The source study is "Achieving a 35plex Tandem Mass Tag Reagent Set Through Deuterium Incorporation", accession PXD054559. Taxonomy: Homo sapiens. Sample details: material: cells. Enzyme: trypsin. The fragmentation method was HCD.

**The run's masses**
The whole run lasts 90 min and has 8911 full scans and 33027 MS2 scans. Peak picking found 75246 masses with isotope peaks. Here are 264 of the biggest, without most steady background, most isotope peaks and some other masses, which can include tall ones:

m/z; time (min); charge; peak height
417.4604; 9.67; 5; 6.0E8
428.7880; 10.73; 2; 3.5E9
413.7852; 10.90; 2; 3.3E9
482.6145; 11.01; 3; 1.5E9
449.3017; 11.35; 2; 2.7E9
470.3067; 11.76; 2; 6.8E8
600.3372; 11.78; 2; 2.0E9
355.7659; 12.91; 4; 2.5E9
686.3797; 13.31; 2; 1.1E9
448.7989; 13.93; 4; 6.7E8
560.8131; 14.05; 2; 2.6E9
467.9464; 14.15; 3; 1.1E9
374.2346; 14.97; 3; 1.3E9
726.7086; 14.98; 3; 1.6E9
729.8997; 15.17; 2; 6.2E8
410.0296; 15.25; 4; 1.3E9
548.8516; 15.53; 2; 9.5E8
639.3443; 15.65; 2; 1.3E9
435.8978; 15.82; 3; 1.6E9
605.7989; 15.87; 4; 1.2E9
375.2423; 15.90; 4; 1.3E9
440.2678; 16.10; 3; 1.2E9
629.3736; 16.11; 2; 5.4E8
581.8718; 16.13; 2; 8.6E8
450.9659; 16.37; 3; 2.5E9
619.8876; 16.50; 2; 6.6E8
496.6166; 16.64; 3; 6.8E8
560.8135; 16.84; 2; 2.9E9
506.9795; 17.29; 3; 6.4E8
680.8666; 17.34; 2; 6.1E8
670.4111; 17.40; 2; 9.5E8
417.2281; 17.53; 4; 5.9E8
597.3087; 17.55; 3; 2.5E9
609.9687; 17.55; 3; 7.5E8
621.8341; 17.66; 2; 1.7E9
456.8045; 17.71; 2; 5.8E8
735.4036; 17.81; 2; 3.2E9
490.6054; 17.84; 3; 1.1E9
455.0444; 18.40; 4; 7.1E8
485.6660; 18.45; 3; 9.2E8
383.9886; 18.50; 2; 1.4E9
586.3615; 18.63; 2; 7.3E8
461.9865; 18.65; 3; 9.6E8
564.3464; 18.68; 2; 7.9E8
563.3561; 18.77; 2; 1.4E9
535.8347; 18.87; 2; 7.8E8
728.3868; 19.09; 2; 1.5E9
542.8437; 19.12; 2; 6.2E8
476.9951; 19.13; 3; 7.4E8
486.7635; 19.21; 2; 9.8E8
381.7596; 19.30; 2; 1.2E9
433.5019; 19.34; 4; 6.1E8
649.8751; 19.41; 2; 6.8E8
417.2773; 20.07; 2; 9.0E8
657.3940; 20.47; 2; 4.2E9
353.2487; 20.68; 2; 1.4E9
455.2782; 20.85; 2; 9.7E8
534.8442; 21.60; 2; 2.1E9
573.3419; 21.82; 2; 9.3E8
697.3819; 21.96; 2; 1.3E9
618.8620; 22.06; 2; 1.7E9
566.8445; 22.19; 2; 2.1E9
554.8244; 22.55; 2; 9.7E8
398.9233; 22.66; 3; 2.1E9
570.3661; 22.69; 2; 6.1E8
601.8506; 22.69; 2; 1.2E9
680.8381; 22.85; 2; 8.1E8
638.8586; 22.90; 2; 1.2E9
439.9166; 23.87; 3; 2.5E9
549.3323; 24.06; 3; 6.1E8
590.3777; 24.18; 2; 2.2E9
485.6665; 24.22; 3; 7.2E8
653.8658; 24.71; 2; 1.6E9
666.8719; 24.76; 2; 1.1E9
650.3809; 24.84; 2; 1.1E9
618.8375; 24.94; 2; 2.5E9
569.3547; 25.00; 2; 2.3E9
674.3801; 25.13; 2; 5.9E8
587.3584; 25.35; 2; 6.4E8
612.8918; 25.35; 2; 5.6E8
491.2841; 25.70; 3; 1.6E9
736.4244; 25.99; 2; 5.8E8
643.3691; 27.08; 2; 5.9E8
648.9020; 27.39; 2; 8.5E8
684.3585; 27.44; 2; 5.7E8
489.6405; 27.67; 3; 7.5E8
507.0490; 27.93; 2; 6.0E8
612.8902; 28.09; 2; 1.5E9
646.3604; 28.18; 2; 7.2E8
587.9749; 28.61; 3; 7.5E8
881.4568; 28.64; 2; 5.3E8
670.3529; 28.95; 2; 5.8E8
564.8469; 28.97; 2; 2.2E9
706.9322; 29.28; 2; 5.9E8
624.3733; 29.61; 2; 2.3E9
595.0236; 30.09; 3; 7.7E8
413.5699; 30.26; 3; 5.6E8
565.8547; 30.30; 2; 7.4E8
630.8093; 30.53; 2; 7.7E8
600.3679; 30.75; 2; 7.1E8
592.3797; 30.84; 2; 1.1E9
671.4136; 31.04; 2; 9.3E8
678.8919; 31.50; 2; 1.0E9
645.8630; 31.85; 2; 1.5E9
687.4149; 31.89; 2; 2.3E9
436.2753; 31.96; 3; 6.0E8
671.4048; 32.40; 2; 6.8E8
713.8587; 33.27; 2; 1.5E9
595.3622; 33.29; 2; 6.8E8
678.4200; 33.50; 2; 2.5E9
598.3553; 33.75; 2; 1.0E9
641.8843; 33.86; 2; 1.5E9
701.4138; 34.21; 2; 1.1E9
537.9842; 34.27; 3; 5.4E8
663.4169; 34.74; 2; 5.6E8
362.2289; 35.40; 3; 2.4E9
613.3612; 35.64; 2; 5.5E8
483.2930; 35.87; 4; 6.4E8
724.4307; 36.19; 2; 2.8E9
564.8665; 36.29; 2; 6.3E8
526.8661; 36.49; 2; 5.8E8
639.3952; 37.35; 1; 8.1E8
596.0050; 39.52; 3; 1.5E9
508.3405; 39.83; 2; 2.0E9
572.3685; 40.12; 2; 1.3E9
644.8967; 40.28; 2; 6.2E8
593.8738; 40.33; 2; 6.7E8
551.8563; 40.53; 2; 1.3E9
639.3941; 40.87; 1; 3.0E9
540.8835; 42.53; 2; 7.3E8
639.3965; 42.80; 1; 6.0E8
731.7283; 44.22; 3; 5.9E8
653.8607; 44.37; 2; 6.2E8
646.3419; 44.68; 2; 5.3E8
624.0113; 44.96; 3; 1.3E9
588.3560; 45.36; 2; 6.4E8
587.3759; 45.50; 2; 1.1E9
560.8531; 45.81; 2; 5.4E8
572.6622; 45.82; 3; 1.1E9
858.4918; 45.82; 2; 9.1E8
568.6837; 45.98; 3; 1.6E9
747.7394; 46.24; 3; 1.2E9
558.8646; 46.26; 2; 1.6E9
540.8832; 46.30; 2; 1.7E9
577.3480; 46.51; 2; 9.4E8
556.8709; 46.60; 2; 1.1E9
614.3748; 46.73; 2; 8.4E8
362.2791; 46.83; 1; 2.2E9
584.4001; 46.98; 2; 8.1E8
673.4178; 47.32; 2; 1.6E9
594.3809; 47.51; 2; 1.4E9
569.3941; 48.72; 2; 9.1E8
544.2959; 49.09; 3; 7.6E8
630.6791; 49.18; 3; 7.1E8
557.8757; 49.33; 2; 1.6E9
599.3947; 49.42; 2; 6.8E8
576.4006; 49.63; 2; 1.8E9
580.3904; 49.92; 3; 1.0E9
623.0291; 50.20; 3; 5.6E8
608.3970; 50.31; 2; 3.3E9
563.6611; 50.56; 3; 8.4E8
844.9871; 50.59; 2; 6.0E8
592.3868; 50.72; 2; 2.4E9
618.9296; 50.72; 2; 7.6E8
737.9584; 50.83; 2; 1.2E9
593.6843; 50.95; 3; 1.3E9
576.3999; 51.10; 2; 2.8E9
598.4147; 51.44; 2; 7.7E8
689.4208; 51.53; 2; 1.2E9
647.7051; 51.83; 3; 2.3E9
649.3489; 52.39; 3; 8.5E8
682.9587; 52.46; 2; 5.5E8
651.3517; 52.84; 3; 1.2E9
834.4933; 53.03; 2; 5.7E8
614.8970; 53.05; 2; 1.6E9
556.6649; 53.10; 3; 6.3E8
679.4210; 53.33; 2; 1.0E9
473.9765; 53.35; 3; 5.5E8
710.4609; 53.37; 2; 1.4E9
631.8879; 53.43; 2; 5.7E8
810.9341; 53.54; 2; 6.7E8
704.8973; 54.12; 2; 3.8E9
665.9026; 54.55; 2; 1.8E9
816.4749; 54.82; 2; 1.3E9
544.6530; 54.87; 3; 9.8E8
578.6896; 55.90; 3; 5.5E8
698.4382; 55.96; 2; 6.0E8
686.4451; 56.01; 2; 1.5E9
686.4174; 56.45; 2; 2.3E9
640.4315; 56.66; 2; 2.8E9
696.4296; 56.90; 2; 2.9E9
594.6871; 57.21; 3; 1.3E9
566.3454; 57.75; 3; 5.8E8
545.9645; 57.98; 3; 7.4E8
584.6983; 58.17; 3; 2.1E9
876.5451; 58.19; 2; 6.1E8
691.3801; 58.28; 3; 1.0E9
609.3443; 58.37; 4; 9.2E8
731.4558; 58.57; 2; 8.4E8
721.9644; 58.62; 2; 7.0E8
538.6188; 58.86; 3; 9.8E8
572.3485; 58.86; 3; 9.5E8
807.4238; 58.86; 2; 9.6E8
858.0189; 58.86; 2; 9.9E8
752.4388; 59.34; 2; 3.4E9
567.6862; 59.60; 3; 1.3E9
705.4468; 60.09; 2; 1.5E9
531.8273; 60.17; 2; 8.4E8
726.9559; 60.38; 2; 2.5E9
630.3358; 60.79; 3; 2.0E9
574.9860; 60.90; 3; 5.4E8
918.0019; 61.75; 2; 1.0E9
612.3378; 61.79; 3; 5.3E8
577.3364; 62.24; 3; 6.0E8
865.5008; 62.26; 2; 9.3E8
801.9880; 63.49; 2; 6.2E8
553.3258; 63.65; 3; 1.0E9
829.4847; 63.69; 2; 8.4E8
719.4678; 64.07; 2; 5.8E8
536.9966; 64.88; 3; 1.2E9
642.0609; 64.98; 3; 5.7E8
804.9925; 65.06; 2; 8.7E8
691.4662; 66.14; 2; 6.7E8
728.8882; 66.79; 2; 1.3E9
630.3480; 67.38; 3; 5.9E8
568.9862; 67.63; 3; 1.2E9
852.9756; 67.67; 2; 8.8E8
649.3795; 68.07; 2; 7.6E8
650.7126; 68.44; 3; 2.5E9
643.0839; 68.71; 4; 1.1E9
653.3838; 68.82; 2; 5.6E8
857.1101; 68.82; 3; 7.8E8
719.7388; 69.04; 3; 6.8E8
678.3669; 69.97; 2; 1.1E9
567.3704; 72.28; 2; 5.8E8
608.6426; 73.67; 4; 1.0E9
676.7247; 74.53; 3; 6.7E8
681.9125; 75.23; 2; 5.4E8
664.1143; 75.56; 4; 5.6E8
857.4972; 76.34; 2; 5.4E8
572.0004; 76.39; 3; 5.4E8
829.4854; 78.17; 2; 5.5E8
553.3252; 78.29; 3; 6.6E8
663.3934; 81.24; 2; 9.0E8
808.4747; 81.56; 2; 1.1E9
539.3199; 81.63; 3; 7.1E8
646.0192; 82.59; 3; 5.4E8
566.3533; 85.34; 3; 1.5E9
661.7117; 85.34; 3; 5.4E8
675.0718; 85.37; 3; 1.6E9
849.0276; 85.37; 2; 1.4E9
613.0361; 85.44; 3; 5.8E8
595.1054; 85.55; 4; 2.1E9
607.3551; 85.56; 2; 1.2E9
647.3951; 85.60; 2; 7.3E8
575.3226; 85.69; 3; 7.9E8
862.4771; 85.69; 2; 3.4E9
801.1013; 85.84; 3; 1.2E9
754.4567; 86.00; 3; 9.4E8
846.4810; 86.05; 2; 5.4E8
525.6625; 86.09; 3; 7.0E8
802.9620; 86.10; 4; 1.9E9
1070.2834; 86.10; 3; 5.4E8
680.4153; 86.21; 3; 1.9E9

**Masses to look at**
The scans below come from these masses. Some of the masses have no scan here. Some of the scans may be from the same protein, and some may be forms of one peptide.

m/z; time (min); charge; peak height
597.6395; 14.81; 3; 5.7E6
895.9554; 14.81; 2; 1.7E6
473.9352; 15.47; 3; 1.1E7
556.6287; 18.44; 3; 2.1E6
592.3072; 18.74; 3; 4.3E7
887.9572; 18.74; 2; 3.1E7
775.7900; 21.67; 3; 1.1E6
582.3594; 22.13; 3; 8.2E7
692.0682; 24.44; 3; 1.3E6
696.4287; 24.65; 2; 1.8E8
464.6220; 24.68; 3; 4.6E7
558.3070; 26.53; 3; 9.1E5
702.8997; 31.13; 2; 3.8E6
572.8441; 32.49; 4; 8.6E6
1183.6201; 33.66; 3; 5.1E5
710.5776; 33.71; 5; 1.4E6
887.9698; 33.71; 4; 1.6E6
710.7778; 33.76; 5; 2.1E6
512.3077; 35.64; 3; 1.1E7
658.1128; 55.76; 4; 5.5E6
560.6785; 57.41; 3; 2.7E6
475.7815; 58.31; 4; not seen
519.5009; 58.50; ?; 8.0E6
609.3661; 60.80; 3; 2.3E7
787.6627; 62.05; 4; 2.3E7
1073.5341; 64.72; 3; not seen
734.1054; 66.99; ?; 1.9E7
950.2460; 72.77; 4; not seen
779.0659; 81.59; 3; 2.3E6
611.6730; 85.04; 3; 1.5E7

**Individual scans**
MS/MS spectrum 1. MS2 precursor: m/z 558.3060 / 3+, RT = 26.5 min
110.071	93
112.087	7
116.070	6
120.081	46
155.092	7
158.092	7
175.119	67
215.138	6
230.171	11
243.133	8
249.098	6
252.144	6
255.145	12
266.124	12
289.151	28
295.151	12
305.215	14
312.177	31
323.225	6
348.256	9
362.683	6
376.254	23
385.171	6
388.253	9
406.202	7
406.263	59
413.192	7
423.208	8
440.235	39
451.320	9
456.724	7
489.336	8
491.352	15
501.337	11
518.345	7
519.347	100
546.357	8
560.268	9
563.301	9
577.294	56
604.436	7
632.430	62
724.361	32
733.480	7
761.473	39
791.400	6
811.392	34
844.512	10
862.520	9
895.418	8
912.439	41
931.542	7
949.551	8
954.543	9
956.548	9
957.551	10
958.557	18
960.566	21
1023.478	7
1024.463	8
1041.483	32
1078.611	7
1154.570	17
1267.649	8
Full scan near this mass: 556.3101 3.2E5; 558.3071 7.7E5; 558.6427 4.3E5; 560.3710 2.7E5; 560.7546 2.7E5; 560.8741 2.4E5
Putative peptide: (+304.21)-TILETSFHQHR (confidence 0.99)
Ions assigned:
175.119	y1+
312.177	y2+
440.235	y3+
577.294	y4+
289.151	y4++
724.361	y5+
362.683	y5++
811.392	y6+
406.202	y6++
912.439	y7+
456.724	y7++
1041.483	y8+
1154.570	y9+
1267.649	y10+
406.263	b1+
519.347	b2+
632.430	b3+
761.473	b4+
862.520	b5+
949.551	b6+
158.092	y1-NH3+
295.151	y2-NH3+
423.208	y3-NH3+
560.268	y4-NH3+
895.418	y7-NH3+
1023.478	y8-H2O+
1024.463	y8-NH3+
501.337	b2-H2O+
844.512	b5-H2O+
931.542	b6-H2O+
1078.611	b7-H2O+
491.352	a2+
604.436	a3+
733.480	a4+
215.138	internal LE-CO
243.133	internal LE
266.124	internal HQ
413.192	internal FHQ
110.071	imm(H)
112.087	imm(R-NH3)
120.081	imm(F)
305.215	tag ion

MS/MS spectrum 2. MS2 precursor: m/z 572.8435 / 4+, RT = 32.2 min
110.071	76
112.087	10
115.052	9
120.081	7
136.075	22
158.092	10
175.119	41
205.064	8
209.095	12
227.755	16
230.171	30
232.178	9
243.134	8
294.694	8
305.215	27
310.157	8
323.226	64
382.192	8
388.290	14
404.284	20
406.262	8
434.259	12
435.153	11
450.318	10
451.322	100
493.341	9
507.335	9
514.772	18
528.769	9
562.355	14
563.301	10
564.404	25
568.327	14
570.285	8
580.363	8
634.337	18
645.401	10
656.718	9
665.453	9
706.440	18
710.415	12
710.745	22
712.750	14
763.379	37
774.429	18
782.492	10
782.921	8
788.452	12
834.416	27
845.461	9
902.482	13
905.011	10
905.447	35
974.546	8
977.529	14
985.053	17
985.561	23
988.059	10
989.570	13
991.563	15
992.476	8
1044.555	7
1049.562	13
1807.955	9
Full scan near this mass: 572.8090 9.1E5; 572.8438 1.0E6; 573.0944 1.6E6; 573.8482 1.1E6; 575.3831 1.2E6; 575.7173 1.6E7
Putative peptide: no confident match

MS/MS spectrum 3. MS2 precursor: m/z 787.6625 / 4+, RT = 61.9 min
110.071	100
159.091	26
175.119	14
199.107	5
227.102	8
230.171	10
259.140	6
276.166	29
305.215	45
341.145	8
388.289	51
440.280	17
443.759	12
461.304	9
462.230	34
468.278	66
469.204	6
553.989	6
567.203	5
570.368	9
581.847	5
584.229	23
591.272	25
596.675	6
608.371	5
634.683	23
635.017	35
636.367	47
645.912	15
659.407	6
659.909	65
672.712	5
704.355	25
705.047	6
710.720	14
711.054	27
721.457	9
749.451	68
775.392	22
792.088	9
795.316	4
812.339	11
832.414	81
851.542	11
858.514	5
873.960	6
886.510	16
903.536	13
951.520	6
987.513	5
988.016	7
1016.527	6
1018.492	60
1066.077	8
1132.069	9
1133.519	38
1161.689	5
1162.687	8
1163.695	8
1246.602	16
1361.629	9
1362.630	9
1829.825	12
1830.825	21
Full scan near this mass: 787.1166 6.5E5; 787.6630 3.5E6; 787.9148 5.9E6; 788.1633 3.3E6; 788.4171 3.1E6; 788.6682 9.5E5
Putative peptide: (+304.21)-YPALHK(+304.21)PENQDIDWGALEGETR (confidence 0.99)
Ions assigned:
175.119	y1+
276.166	y2+
462.230	y4+
591.272	y5+
704.355	y6+
775.392	y7+
832.414	y8+
1018.492	y9+
1133.519	y10+
1246.602	y11+
1361.629	y12+
1829.825	y16+
468.278	b1+
636.367	b3+
749.451	b4+
886.510	b5+
443.759	b5++
659.909	b6++
951.520	b11++
634.683	b11+++
710.720	b13+++
259.140	y2-NH3+
608.371	a3+
721.457	a4+
858.514	a5+
199.107	internal PE-CO
227.102	internal PE
341.145	internal PEN
469.204	internal PENQ
570.368	internal HK(+304.21)
584.229	internal PENQD
659.407	internal K(+304.21)PE
851.542	internal PALHK(+304.21)
110.071	imm(H)
159.091	imm(W)
305.215	tag ion
635.017	b11+++ isotope
711.054	b13+++ isotope
1362.630	y12+ isotope
1830.825	y16+ isotope

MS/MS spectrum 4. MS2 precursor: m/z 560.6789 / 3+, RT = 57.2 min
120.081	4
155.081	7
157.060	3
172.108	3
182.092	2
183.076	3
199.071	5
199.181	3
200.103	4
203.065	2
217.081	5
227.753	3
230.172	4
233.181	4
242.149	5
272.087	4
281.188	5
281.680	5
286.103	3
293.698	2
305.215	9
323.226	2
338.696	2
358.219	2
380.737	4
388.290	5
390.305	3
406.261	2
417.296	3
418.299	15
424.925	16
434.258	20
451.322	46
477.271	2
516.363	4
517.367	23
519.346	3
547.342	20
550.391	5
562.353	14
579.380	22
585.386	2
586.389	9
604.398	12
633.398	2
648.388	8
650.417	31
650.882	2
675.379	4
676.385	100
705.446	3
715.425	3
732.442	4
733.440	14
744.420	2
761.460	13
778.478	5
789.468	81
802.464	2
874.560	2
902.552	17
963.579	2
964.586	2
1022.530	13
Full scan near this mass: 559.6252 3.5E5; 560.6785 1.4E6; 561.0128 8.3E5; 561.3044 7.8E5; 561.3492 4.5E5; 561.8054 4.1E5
Putative peptide: (+304.21)-EIELLQAQK(+304.21) (confidence 0.99)
Ions assigned:
451.322	y1+
579.380	y2+
650.417	y3+
778.478	y4+
434.258	b1+
547.342	b2+
676.385	b3+
789.468	b4+
902.552	b5+
562.353	y2-NH3+
281.680	y2-NH3++
406.261	a1+
519.346	a2+
648.388	a3+
874.560	a5+
172.108	internal QA-CO
200.103	internal QA
242.149	internal LQ
305.215	tag ion

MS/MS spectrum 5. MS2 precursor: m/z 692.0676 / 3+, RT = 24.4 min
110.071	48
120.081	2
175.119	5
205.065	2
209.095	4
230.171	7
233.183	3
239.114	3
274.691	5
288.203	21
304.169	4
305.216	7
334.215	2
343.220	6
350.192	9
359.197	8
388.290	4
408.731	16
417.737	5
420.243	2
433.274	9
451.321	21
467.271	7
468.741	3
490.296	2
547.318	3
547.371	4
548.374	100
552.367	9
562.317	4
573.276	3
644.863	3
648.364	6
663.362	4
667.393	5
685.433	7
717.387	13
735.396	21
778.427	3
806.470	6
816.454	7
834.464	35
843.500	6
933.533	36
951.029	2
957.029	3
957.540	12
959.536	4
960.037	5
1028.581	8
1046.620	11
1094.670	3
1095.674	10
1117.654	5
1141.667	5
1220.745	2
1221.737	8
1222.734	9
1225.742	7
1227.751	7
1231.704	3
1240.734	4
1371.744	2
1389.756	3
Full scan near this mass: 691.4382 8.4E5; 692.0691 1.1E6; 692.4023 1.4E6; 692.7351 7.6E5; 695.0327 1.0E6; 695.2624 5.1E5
Putative peptide: (+304.21)-QGGTSVVIANGTHPK(+304.21) (confidence 0.99)
Ions assigned:
451.321	y1+
548.374	y2+
274.691	y2++
685.433	y3+
343.220	y3++
843.500	y5+
957.540	y6+
1028.581	y7+
1141.667	y8+
1240.734	y9+
433.274	b1+
490.296	b2+
547.318	b3+
648.364	b4+
735.396	b5+
834.464	b6+
933.533	b7+
1046.620	b8+
1117.654	b9+
1231.704	b10+
1389.756	b12+
1222.734	y9-H2O+
717.387	b5-H2O+
816.454	b6-H2O+
806.470	a6+
239.114	internal TH
110.071	imm(H)
305.216	tag ion

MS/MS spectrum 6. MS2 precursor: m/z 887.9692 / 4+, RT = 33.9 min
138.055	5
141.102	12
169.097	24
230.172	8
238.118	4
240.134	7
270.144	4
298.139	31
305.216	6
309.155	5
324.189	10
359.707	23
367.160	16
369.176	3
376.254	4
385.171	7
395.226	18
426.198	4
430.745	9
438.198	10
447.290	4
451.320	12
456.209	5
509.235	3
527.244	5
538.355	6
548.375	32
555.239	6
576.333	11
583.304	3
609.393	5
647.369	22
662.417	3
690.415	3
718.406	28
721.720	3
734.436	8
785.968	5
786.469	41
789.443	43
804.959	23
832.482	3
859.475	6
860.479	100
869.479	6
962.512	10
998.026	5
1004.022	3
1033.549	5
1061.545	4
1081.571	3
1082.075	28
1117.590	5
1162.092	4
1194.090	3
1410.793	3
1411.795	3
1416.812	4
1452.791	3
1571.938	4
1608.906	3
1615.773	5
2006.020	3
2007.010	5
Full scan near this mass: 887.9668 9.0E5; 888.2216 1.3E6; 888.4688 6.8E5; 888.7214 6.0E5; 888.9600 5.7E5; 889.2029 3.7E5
Putative peptide: (+304.21)-AAEAAAAPAESAAPAAGEEPSK(+304.21)EEGEPK(+304.21) (confidence 0.99)
Ions assigned:
451.320	y1+
548.375	y2+
734.436	y4+
1608.906	y9+
804.959	y9++
869.479	y10++
962.512	y12++
998.026	y13++
1033.549	y14++
1082.075	y15++
721.720	y15+++
1117.590	y16++
376.254	b1+
447.290	b2+
576.333	b3+
647.369	b4+
718.406	b5+
789.443	b6+
860.479	b7+
690.415	a5+
832.482	a7+
141.102	internal AP-CO
169.097	internal AP
240.134	internal AAP
298.139	internal PAE
369.176	internal APAE
385.171	internal PAES
426.198	internal PAAGE
456.209	internal PAESA
527.244	internal PAESAA
555.239	internal PAAGEE
305.216	tag ion

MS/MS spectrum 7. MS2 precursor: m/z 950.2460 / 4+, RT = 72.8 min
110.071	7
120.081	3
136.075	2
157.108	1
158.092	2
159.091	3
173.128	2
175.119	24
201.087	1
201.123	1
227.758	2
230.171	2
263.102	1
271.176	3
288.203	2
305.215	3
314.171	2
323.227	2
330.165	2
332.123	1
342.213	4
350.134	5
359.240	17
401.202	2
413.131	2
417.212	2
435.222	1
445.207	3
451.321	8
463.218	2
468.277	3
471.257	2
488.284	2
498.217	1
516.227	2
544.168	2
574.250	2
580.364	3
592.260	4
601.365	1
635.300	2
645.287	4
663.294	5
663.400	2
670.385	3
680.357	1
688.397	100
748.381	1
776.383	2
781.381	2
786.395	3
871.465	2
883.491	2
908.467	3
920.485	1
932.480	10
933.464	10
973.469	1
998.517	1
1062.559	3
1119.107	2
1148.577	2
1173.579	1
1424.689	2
Putative peptide: (+304.21)-ASLSPDASDFEHITAETPSRPLSSTSNPFK(+304.21) (confidence 0.60)
Ions assigned:
451.321	y1+
1062.559	y17++
1119.107	y18++
663.400	b4+
1148.577	b9+
1424.689	b11+
781.381	b12++
110.071	imm(H)
120.081	imm(F)
305.215	tag ion

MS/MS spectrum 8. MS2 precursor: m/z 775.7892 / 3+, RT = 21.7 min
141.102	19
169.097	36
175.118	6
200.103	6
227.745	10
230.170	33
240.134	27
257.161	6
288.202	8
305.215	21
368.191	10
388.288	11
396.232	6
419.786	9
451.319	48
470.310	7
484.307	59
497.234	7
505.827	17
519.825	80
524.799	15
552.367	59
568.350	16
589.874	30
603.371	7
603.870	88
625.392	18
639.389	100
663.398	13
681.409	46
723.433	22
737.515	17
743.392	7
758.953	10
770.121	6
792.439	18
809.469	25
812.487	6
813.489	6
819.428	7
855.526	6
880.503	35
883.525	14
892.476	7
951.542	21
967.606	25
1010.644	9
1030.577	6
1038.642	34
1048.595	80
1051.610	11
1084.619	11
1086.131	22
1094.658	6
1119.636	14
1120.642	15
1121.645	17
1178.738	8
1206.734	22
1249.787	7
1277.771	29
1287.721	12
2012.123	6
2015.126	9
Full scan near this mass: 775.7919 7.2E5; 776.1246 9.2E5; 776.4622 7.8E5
Putative peptide: (+304.21)-K(+304.21)TEAPAAPAAQETK(+304.21) (confidence 0.99)
Ions assigned:
451.319	y1+
552.367	y2+
681.409	y3+
809.469	y4+
880.503	y5+
951.542	y6+
1048.595	y7+
524.799	y7++
1119.636	y8+
1287.721	y10+
737.515	b1+
419.786	b2++
967.606	b3+
484.307	b3++
1038.642	b4+
519.825	b4++
568.350	b5++
1206.734	b6+
603.870	b6++
1277.771	b7+
639.389	b7++
723.433	b9++
758.953	b10++
663.398	y3-H2O+
792.439	y4-NH3+
396.232	y4-H2O++
1030.577	y7-H2O+
1010.644	a4+
1178.738	a6+
770.121	parent-NH3+++
141.102	internal AP-CO
169.097	internal AP
200.103	internal AQ
240.134	internal APA
368.191	internal PAAQ
497.234	internal PAAQE
305.215	tag ion
1120.642	y8+ isotope
1121.645	y8+ 2nd isotope

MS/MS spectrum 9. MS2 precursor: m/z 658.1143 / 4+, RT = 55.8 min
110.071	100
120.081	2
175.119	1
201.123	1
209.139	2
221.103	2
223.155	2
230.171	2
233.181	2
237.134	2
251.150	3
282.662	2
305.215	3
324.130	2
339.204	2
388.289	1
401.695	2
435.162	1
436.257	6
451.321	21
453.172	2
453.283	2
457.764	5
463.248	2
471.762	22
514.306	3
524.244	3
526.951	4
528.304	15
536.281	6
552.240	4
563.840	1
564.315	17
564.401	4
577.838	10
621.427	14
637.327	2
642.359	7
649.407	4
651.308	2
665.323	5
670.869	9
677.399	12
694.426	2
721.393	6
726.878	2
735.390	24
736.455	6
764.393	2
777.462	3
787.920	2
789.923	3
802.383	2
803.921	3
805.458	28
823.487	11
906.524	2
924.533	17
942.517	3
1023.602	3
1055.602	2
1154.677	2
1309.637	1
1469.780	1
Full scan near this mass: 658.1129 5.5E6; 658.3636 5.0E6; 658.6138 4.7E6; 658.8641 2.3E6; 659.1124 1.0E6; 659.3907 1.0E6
Putative peptide: (+304.21)-MQLQHLVEGEHVTSDGLK(+304.21) (confidence 0.99)
Ions assigned:
451.321	y1+
564.401	y2+
621.427	y3+
736.455	y4+
823.487	y5+
924.533	y6+
1023.602	y7+
787.920	y12++
436.257	b1+
564.315	b2+
677.399	b3+
805.458	b4+
942.517	b5+
471.762	b5++
1055.602	b6+
528.304	b6++
1154.677	b7+
577.838	b7++
642.359	b8++
670.869	b9++
1469.780	b10+
735.390	b10++
803.921	b11++
536.281	b11+++
906.524	y6-H2O+
463.248	b5-NH3++
726.878	b10-NH3++
649.407	a3+
777.462	a4+
201.123	internal VT
209.139	internal HV-CO
223.155	internal HL-CO
237.134	internal HV
251.150	internal HL
324.130	internal GEH
453.172	internal EGEH
110.071	imm(H)
305.215	tag ion

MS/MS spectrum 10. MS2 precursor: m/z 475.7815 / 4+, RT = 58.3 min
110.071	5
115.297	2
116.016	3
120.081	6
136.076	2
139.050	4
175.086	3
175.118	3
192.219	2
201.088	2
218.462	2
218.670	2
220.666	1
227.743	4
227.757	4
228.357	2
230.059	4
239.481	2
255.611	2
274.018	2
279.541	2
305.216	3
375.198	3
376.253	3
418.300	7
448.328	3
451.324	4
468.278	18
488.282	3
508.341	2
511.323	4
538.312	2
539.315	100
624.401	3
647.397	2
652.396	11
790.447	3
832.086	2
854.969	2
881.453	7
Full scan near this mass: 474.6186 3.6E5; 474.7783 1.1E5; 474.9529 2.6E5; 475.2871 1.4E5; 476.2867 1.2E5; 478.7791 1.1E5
Putative peptide: unidentified

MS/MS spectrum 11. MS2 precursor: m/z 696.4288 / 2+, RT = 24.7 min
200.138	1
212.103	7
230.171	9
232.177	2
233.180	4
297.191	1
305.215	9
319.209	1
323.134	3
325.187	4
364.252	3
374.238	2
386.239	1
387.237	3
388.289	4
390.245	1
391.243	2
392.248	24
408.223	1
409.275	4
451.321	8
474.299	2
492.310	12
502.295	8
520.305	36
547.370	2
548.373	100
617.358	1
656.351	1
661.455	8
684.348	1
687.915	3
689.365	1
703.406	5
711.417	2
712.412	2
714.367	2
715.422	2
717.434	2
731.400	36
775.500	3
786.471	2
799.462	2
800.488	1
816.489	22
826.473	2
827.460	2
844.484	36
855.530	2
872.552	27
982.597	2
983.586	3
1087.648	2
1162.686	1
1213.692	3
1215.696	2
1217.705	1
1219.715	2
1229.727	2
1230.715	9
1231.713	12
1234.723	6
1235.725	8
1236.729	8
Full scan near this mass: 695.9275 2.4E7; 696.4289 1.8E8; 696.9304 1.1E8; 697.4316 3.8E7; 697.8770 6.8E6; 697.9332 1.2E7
Putative peptide: (+304.21)-SQPNIPK(+304.21) (confidence 0.99)
Ions assigned:
451.321	y1+
548.373	y2+
661.455	y3+
775.500	y4+
872.552	y5+
392.248	b1+
520.305	b2+
617.358	b3+
731.400	b4+
844.484	b5+
855.530	y5-NH3+
983.586	y6-NH3+
502.295	b2-H2O+
826.473	b5-H2O+
827.460	b5-NH3+
364.252	a1+
492.310	a2+
703.406	a4+
816.489	a5+
687.915	parent-NH3++
212.103	internal PN
325.187	internal PNI
305.215	tag ion

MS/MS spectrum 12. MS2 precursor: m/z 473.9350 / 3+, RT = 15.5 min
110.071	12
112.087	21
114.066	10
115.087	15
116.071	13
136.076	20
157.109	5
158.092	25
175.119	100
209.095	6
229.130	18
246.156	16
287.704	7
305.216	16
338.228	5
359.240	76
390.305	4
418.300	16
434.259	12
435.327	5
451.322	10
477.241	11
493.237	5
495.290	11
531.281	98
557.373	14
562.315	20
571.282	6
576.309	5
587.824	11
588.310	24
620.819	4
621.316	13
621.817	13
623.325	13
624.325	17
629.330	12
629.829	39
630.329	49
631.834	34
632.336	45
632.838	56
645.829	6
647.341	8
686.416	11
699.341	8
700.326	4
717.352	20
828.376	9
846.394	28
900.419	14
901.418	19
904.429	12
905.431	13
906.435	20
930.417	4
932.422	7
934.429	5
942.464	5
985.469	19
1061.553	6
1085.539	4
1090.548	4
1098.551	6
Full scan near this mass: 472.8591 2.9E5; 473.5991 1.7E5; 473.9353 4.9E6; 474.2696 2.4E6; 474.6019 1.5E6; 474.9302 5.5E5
Putative peptide: (+304.21)-LREENDIAR (confidence 0.99)
Ions assigned:
175.119	y1+
246.156	y2+
359.240	y3+
588.310	y5+
717.352	y6+
846.394	y7+
418.300	b1+
287.704	b2++
1061.553	b6+
531.281	b6++
587.824	b7++
157.109	y1-H2O+
158.092	y1-NH3+
229.130	y2-NH3+
571.282	y5-NH3+
699.341	y6-H2O+
700.326	y6-NH3+
985.469	y8-NH3+
493.237	y8-NH3++
557.373	b2-NH3+
686.416	b3-NH3+
390.305	a1+
112.087	imm(R-NH3)
305.216	tag ion

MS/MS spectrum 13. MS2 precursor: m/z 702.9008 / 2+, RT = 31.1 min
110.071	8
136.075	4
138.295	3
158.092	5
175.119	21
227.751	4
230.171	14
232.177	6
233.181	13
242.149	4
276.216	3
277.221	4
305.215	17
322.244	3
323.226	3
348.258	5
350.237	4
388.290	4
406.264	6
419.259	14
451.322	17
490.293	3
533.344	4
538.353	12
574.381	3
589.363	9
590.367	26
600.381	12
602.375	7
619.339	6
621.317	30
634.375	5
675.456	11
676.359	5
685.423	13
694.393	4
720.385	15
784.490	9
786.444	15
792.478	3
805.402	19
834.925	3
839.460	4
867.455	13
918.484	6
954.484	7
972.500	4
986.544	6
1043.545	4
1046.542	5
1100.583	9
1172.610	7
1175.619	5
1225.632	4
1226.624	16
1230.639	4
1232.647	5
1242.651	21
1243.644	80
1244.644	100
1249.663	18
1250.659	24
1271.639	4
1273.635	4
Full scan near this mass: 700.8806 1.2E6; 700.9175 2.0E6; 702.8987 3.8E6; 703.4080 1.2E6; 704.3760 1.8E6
Putative peptide: (+304.21)-NSDVFSK(+304.21) (confidence 0.98)
Ions assigned:
451.322	y1+
538.353	y2+
685.423	y3+
784.490	y4+
986.544	y6+
419.259	b1+
621.317	b3+
720.385	b4+
867.455	b5+
954.484	b6+
839.460	a5+
694.393	parent-NH3++
305.215	tag ion

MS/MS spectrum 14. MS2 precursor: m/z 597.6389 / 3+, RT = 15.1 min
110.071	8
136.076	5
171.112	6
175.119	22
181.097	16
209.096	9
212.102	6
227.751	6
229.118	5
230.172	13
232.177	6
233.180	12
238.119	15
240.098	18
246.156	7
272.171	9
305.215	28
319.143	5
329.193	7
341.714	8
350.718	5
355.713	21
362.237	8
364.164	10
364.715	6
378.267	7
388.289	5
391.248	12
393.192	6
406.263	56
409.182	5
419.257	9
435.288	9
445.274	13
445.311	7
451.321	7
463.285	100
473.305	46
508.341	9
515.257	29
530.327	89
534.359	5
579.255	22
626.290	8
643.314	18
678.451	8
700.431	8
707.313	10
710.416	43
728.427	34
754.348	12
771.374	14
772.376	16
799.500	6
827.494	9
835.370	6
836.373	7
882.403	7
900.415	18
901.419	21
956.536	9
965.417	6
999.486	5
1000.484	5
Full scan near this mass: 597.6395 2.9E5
Putative peptide: (+304.21)-PAGPTVEQQGEM(+15.99)AR (confidence 0.99)
Ions assigned:
175.119	y1+
246.156	y2+
393.192	y3+
579.255	y5+
707.313	y6+
835.370	y7+
473.305	b2+
530.327	b3+
728.427	b5+
827.494	b6+
956.536	b7+
329.193	y3-CH4SO+
515.257	y5-CH4SO+
643.314	y6-CH4SO+
771.374	y7-CH4SO+
409.182	y7-H2O++
900.415	y8-CH4SO+
999.486	y9-CH4SO+
710.416	b5-H2O+
445.311	a2+
700.431	a5+
799.500	a6+
305.215	tag ion
1000.484	y9-CH4SO+ isotope

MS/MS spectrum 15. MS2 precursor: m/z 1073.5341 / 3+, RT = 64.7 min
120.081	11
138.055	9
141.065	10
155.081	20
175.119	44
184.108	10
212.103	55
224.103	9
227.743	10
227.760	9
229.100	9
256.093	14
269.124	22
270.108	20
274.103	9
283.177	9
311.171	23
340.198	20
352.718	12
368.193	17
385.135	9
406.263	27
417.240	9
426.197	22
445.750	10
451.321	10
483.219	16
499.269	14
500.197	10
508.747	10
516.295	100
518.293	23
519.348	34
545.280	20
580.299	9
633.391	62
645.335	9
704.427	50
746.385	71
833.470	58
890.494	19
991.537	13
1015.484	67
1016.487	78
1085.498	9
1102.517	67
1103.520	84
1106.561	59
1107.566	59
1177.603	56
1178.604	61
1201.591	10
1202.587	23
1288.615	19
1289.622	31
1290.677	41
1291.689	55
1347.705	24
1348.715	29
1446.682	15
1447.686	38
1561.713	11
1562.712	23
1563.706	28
Putative peptide: (+304.21)-TLNAEGTDALGPNVDGTSVSPGDTEPMIR (confidence 0.99)
Ions assigned:
175.119	y1+
516.295	y4+
645.335	y5+
746.385	y6+
1015.484	y9+
1102.517	y10+
1201.591	y11+
1288.615	y12+
1446.682	y14+
1561.713	y15+
406.263	b1+
519.348	b2+
633.391	b3+
704.427	b4+
833.470	b5+
890.494	b6+
991.537	b7+
1106.561	b8+
1177.603	b9+
1290.677	b10+
1347.705	b11+
499.269	y4-NH3+
1085.498	y10-NH3+
155.081	internal GP
184.108	internal PN-CO
212.103	internal PN
229.100	internal PM
256.093	internal GTD-H2O
269.124	internal GPN
270.108	internal PGD
274.103	internal GTD
311.171	internal PNV
368.193	internal GPNV
426.197	internal PNVD
483.219	internal PNVDG
500.197	internal PGDTE
1016.487	y9+ isotope
1103.520	y10+ isotope
1107.566	b8+ isotope
1178.604	b9+ isotope
1291.689	b10+ isotope
1348.715	b11+ isotope

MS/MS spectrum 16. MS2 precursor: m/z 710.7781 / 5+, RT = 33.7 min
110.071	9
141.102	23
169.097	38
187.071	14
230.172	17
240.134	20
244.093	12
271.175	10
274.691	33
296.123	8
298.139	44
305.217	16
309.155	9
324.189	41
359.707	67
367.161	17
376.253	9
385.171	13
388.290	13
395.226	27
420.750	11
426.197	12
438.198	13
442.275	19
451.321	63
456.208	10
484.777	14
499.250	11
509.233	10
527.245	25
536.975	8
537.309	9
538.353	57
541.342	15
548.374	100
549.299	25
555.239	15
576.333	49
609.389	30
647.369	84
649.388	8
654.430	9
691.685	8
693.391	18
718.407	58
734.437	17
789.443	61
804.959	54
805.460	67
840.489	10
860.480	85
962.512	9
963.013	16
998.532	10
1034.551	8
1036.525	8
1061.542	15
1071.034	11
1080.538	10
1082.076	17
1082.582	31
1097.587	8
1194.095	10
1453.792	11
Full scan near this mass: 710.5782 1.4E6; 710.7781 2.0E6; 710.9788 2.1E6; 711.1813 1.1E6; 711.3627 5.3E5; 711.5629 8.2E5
Putative peptide: (+304.21)-AAEAAAAPAESAAPAAGEEPSK(+304.21)EEGEPK(+304.21) as its M+1 isotope (confidence 0.90)
Ions assigned:
451.321	y1+
548.374	y2+
274.691	y2++
734.437	y4+
804.959	y9++
536.975	y9+++
962.512	y12++
1082.076	y15++
376.253	b1+
576.333	b3+
647.369	b4+
718.407	b5+
789.443	b6+
860.480	b7+
141.102	internal AP-CO
169.097	internal AP
187.071	internal GE
240.134	internal AAP
298.139	internal PAE
385.171	internal PAES
426.197	internal PAAGE
456.208	internal PAESA
527.245	internal PAESAA
555.239	internal PAAGEE
649.388	internal SK(+304.21)E
305.217	tag ion
537.309	y9+++ isotope
805.460	y9++ isotope
963.013	y12++ isotope
1082.582	y15++ isotope

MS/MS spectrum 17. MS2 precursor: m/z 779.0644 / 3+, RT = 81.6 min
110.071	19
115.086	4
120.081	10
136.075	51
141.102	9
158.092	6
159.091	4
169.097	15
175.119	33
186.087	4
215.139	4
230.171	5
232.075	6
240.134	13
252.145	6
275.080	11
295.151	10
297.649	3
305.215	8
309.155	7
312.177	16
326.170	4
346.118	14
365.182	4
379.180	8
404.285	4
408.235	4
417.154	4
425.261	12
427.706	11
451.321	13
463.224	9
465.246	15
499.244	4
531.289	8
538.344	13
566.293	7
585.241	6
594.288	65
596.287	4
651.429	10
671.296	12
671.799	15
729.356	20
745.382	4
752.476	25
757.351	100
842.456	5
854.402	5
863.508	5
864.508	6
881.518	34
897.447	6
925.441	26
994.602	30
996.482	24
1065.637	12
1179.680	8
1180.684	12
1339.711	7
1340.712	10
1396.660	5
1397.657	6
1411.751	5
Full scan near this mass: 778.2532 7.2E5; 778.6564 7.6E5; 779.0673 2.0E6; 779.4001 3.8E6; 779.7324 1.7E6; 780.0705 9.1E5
Putative peptide: (+304.21)-C(+57.02)EYPAAC(+57.02)NALETLLIHR (confidence 0.99)
Ions assigned:
175.119	y1+
312.177	y2+
425.261	y3+
538.344	y4+
651.429	y5+
752.476	y6+
881.518	y7+
994.602	y8+
1065.637	y9+
1179.680	y10+
1339.711	y11+
465.246	b1+
594.288	b2+
757.351	b3+
854.402	b4+
925.441	b5+
996.482	b6+
158.092	y1-NH3+
295.151	y2-NH3+
408.235	y3-NH3+
863.508	y7-H2O+
566.293	a2+
729.356	a3+
897.447	a5+
141.102	internal PA-CO
169.097	internal PA
186.087	internal NA
215.139	internal TL
232.075	internal AC(+57.02)
240.134	internal PAA
275.080	internal C(+57.02)N
346.118	internal AC(+57.02)N
417.154	internal AAC(+57.02)N
585.241	internal PAAC(+57.02)NA
110.071	imm(H)
136.075	imm(Y)
305.215	tag ion
864.508	y7-H2O+ isotope
1180.684	y10+ isotope
1340.712	y11+ isotope

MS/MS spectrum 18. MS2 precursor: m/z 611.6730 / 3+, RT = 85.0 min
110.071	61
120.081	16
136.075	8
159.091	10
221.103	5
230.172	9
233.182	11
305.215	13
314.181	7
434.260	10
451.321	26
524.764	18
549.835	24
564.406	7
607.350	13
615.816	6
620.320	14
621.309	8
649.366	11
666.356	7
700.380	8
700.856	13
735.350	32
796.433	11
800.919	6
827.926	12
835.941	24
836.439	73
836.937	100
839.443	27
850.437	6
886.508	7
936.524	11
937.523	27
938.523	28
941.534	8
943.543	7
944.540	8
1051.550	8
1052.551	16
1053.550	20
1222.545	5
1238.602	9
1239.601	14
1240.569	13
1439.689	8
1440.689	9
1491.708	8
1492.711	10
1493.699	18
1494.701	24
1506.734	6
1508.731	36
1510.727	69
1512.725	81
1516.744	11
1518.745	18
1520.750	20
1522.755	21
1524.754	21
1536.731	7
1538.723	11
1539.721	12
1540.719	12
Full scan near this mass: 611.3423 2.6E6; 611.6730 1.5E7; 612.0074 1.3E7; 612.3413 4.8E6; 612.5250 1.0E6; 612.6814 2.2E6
Putative peptide: no reliable match

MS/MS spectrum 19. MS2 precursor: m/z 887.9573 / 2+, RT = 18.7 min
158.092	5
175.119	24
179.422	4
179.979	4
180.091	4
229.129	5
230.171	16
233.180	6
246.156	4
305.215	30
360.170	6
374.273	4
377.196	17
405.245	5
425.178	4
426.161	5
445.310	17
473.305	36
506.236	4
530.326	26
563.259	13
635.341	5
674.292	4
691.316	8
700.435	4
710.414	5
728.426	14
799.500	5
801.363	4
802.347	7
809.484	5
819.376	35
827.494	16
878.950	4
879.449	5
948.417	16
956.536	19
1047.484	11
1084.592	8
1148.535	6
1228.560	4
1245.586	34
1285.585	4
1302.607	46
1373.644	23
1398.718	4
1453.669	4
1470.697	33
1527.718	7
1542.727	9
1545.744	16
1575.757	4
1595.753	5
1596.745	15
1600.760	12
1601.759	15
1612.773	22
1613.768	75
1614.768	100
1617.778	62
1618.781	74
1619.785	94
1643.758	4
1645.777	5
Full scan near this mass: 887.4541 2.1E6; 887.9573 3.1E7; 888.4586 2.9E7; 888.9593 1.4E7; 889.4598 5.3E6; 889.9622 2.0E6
Against scan 14, this peptide measures about 15.99 Da lighter. The peaks in common include scan 14's b2+, b3+, b5+, b6+, b7+, y1+ and y2+. Shifted by that mass: that scan's y3+ to 377.196, y5+ to 563.259, y6+ to 691.316, y7+ to 819.376.
Putative peptide: (+304.21)-PAGPTVEQQGEMAR (confidence 0.99)
Ions assigned:
175.119	y1+
246.156	y2+
377.196	y3+
506.236	y4+
563.259	y5+
691.316	y6+
819.376	y7+
948.417	y8+
1047.484	y9+
1148.535	y10+
1245.586	y11+
1302.607	y12+
1373.644	y13+
473.305	b2+
530.326	b3+
728.426	b5+
827.494	b6+
956.536	b7+
1084.592	b8+
1398.718	b11+
158.092	y1-NH3+
229.129	y2-NH3+
360.170	y3-NH3+
674.292	y6-NH3+
801.363	y7-H2O+
802.347	y7-NH3+
1228.560	y11-NH3+
1285.585	y12-NH3+
710.414	b5-H2O+
809.484	b6-H2O+
374.273	a1+
445.310	a2+
700.435	a5+
799.500	a6+
878.950	parent-H2O++
879.449	parent-NH3++
305.215	tag ion

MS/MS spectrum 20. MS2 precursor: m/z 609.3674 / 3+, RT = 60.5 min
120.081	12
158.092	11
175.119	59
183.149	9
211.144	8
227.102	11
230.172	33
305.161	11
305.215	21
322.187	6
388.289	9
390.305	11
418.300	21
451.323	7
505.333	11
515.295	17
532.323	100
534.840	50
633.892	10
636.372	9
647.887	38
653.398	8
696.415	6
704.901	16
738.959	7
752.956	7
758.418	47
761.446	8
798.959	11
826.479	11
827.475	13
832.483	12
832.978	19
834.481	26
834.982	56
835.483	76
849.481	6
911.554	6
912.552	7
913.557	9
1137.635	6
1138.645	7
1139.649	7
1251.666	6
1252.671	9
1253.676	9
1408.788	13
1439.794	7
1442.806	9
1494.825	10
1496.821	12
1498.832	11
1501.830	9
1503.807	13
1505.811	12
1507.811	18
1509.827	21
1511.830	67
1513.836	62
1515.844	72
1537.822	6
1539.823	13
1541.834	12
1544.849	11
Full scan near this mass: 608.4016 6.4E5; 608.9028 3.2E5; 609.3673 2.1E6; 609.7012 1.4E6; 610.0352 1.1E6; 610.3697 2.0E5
Putative peptide: (+304.21)-LSMK(+304.21)PEPLFR (confidence 0.99)
Ions assigned:
175.119	y1+
322.187	y2+
532.323	y4+
758.418	y6+
1408.788	y9+
704.901	y9++
418.300	b1+
505.333	b2+
636.372	b3+
534.840	b4++
647.887	b6++
696.415	b7++
752.956	b8++
158.092	y1-NH3+
305.161	y2-NH3+
515.295	y4-NH3+
390.305	a1+
120.081	imm(F)
305.215	tag ion

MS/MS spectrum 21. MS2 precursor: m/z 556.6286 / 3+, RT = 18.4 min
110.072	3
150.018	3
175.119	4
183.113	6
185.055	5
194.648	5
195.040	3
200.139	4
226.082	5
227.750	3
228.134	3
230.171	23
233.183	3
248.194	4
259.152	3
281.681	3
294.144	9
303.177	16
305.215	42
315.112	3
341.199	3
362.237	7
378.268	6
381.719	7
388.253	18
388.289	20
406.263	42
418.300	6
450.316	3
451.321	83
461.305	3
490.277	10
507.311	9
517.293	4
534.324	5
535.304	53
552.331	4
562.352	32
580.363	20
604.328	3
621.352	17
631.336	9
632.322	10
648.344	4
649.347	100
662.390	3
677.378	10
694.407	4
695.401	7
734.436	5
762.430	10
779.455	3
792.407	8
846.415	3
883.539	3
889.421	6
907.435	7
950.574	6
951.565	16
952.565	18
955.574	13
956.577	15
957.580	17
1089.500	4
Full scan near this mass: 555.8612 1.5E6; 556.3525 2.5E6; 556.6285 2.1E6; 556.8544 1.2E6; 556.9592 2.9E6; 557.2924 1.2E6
Putative peptide: unidentified

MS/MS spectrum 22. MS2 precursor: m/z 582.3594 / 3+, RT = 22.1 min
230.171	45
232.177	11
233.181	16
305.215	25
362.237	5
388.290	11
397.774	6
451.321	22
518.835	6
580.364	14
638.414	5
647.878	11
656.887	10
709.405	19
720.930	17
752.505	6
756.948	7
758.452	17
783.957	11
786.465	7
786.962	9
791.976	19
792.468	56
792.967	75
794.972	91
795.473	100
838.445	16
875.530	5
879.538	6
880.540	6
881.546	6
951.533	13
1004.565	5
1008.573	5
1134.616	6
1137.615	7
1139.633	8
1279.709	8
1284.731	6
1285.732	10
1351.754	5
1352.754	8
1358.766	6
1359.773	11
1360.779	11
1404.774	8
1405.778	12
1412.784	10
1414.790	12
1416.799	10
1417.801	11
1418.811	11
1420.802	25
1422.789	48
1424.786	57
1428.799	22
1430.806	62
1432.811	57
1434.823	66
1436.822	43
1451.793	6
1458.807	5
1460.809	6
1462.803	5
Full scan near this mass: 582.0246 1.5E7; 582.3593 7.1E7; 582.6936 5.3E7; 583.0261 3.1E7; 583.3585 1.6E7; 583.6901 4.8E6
Putative peptide: (+304.21)-GK(+304.21)LEEEK(+304.21) (confidence 0.90)
Ions assigned:
451.321	y1+
580.364	y2+
709.405	y3+
838.445	y4+
951.533	y5+
362.237	b1+
397.774	b2++
518.835	b4++
647.878	b6++
305.215	tag ion

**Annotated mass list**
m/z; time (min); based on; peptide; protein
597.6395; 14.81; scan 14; (+304.21)-PAGPTVEQQGEM(+15.99)AR; ALDH18A1
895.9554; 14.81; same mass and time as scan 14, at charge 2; (+304.21)-PAGPTVEQQGEM(+15.99)AR; ALDH18A1
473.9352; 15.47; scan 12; (+304.21)-LREENDIAR; CEP55
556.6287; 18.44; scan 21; unlabelled; -
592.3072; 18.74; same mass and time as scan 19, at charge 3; (+304.21)-PAGPTVEQQGEMAR; ALDH18A1
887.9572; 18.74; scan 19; (+304.21)-PAGPTVEQQGEMAR; ALDH18A1
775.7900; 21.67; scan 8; (+304.21)-K(+304.21)TEAPAAPAAQETK(+304.21); BASP1
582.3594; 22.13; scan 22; (+304.21)-GK(+304.21)LEEEK(+304.21); CEP55
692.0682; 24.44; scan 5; (+304.21)-QGGTSVVIANGTHPK(+304.21); ALDH18A1
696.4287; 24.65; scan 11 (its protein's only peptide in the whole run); (+304.21)-SQPNIPK(+304.21); DHCR7 (rests on one peptide)
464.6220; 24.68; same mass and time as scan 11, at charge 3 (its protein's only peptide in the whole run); (+304.21)-SQPNIPK(+304.21); DHCR7 (rests on one peptide)
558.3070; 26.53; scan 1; (+304.21)-TILETSFHQHR; SPECC1
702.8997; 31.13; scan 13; (+304.21)-NSDVFSK(+304.21); P4HB
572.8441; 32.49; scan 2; unlabelled; -
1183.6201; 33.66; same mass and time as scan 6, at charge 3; (+304.21)-AAEAAAAPAESAAPAAGEEPSK(+304.21)EEGEPK(+304.21); BASP1
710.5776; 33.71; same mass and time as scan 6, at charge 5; (+304.21)-AAEAAAAPAESAAPAAGEEPSK(+304.21)EEGEPK(+304.21); BASP1
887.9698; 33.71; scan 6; (+304.21)-AAEAAAAPAESAAPAAGEEPSK(+304.21)EEGEPK(+304.21); BASP1
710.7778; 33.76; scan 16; (+304.21)-AAEAAAAPAESAAPAAGEEPSK(+304.21)EEGEPK(+304.21) as its M+1 isotope; BASP1
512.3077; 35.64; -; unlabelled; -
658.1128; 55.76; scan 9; (+304.21)-MQLQHLVEGEHVTSDGLK(+304.21); MYO5C
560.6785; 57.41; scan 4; (+304.21)-EIELLQAQK(+304.21); MYO5C
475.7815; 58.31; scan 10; unlabelled; -
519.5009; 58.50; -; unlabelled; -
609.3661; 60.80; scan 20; (+304.21)-LSMK(+304.21)PEPLFR; MAP1B
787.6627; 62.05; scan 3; (+304.21)-YPALHK(+304.21)PENQDIDWGALEGETR; LCP1
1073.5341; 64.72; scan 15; (+304.21)-TLNAEGTDALGPNVDGTSVSPGDTEPMIR; SPECC1
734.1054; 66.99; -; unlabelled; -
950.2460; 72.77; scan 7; (+304.21)-ASLSPDASDFEHITAETPSRPLSSTSNPFK(+304.21) (uncertain); SPECC1, if the peptide is right
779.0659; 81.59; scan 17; (+304.21)-C(+57.02)EYPAAC(+57.02)NALETLLIHR; ALDH18A1
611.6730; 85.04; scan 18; unlabelled; -

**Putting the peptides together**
- Scans 1 and 15: 2 peptides of Cytospin-B (SPECC1, Q5M775). These scans cover residues 199-227 and 420-430 of its 1068 residues. Scan 7 may belong here too.
- Scans 4 and 9: 2 peptides of Unconventional myosin-Vc (MYO5C, Q9NQX4). These scans cover residues 1041-1058 and 1077-1085 of its 1742 residues.
- Scans 5, 14, 17 and 19: 3 peptides of Delta-1-pyrroline-5-carboxylate synthase (ALDH18A1, P54886). These scans cover residues 320-334, 358-371 and 606-622 of its 795 residues.
- Scans 6, 8 and 16: 2 peptides of Brain acid soluble protein 1 (BASP1, P80723). These scans cover residues 122-163 of its 227 residues.
- Scans 12 and 22: 2 peptides of Centrosomal protein of 55 kDa (CEP55, Q53EZ4). These scans cover residues 307-322 of its 464 residues.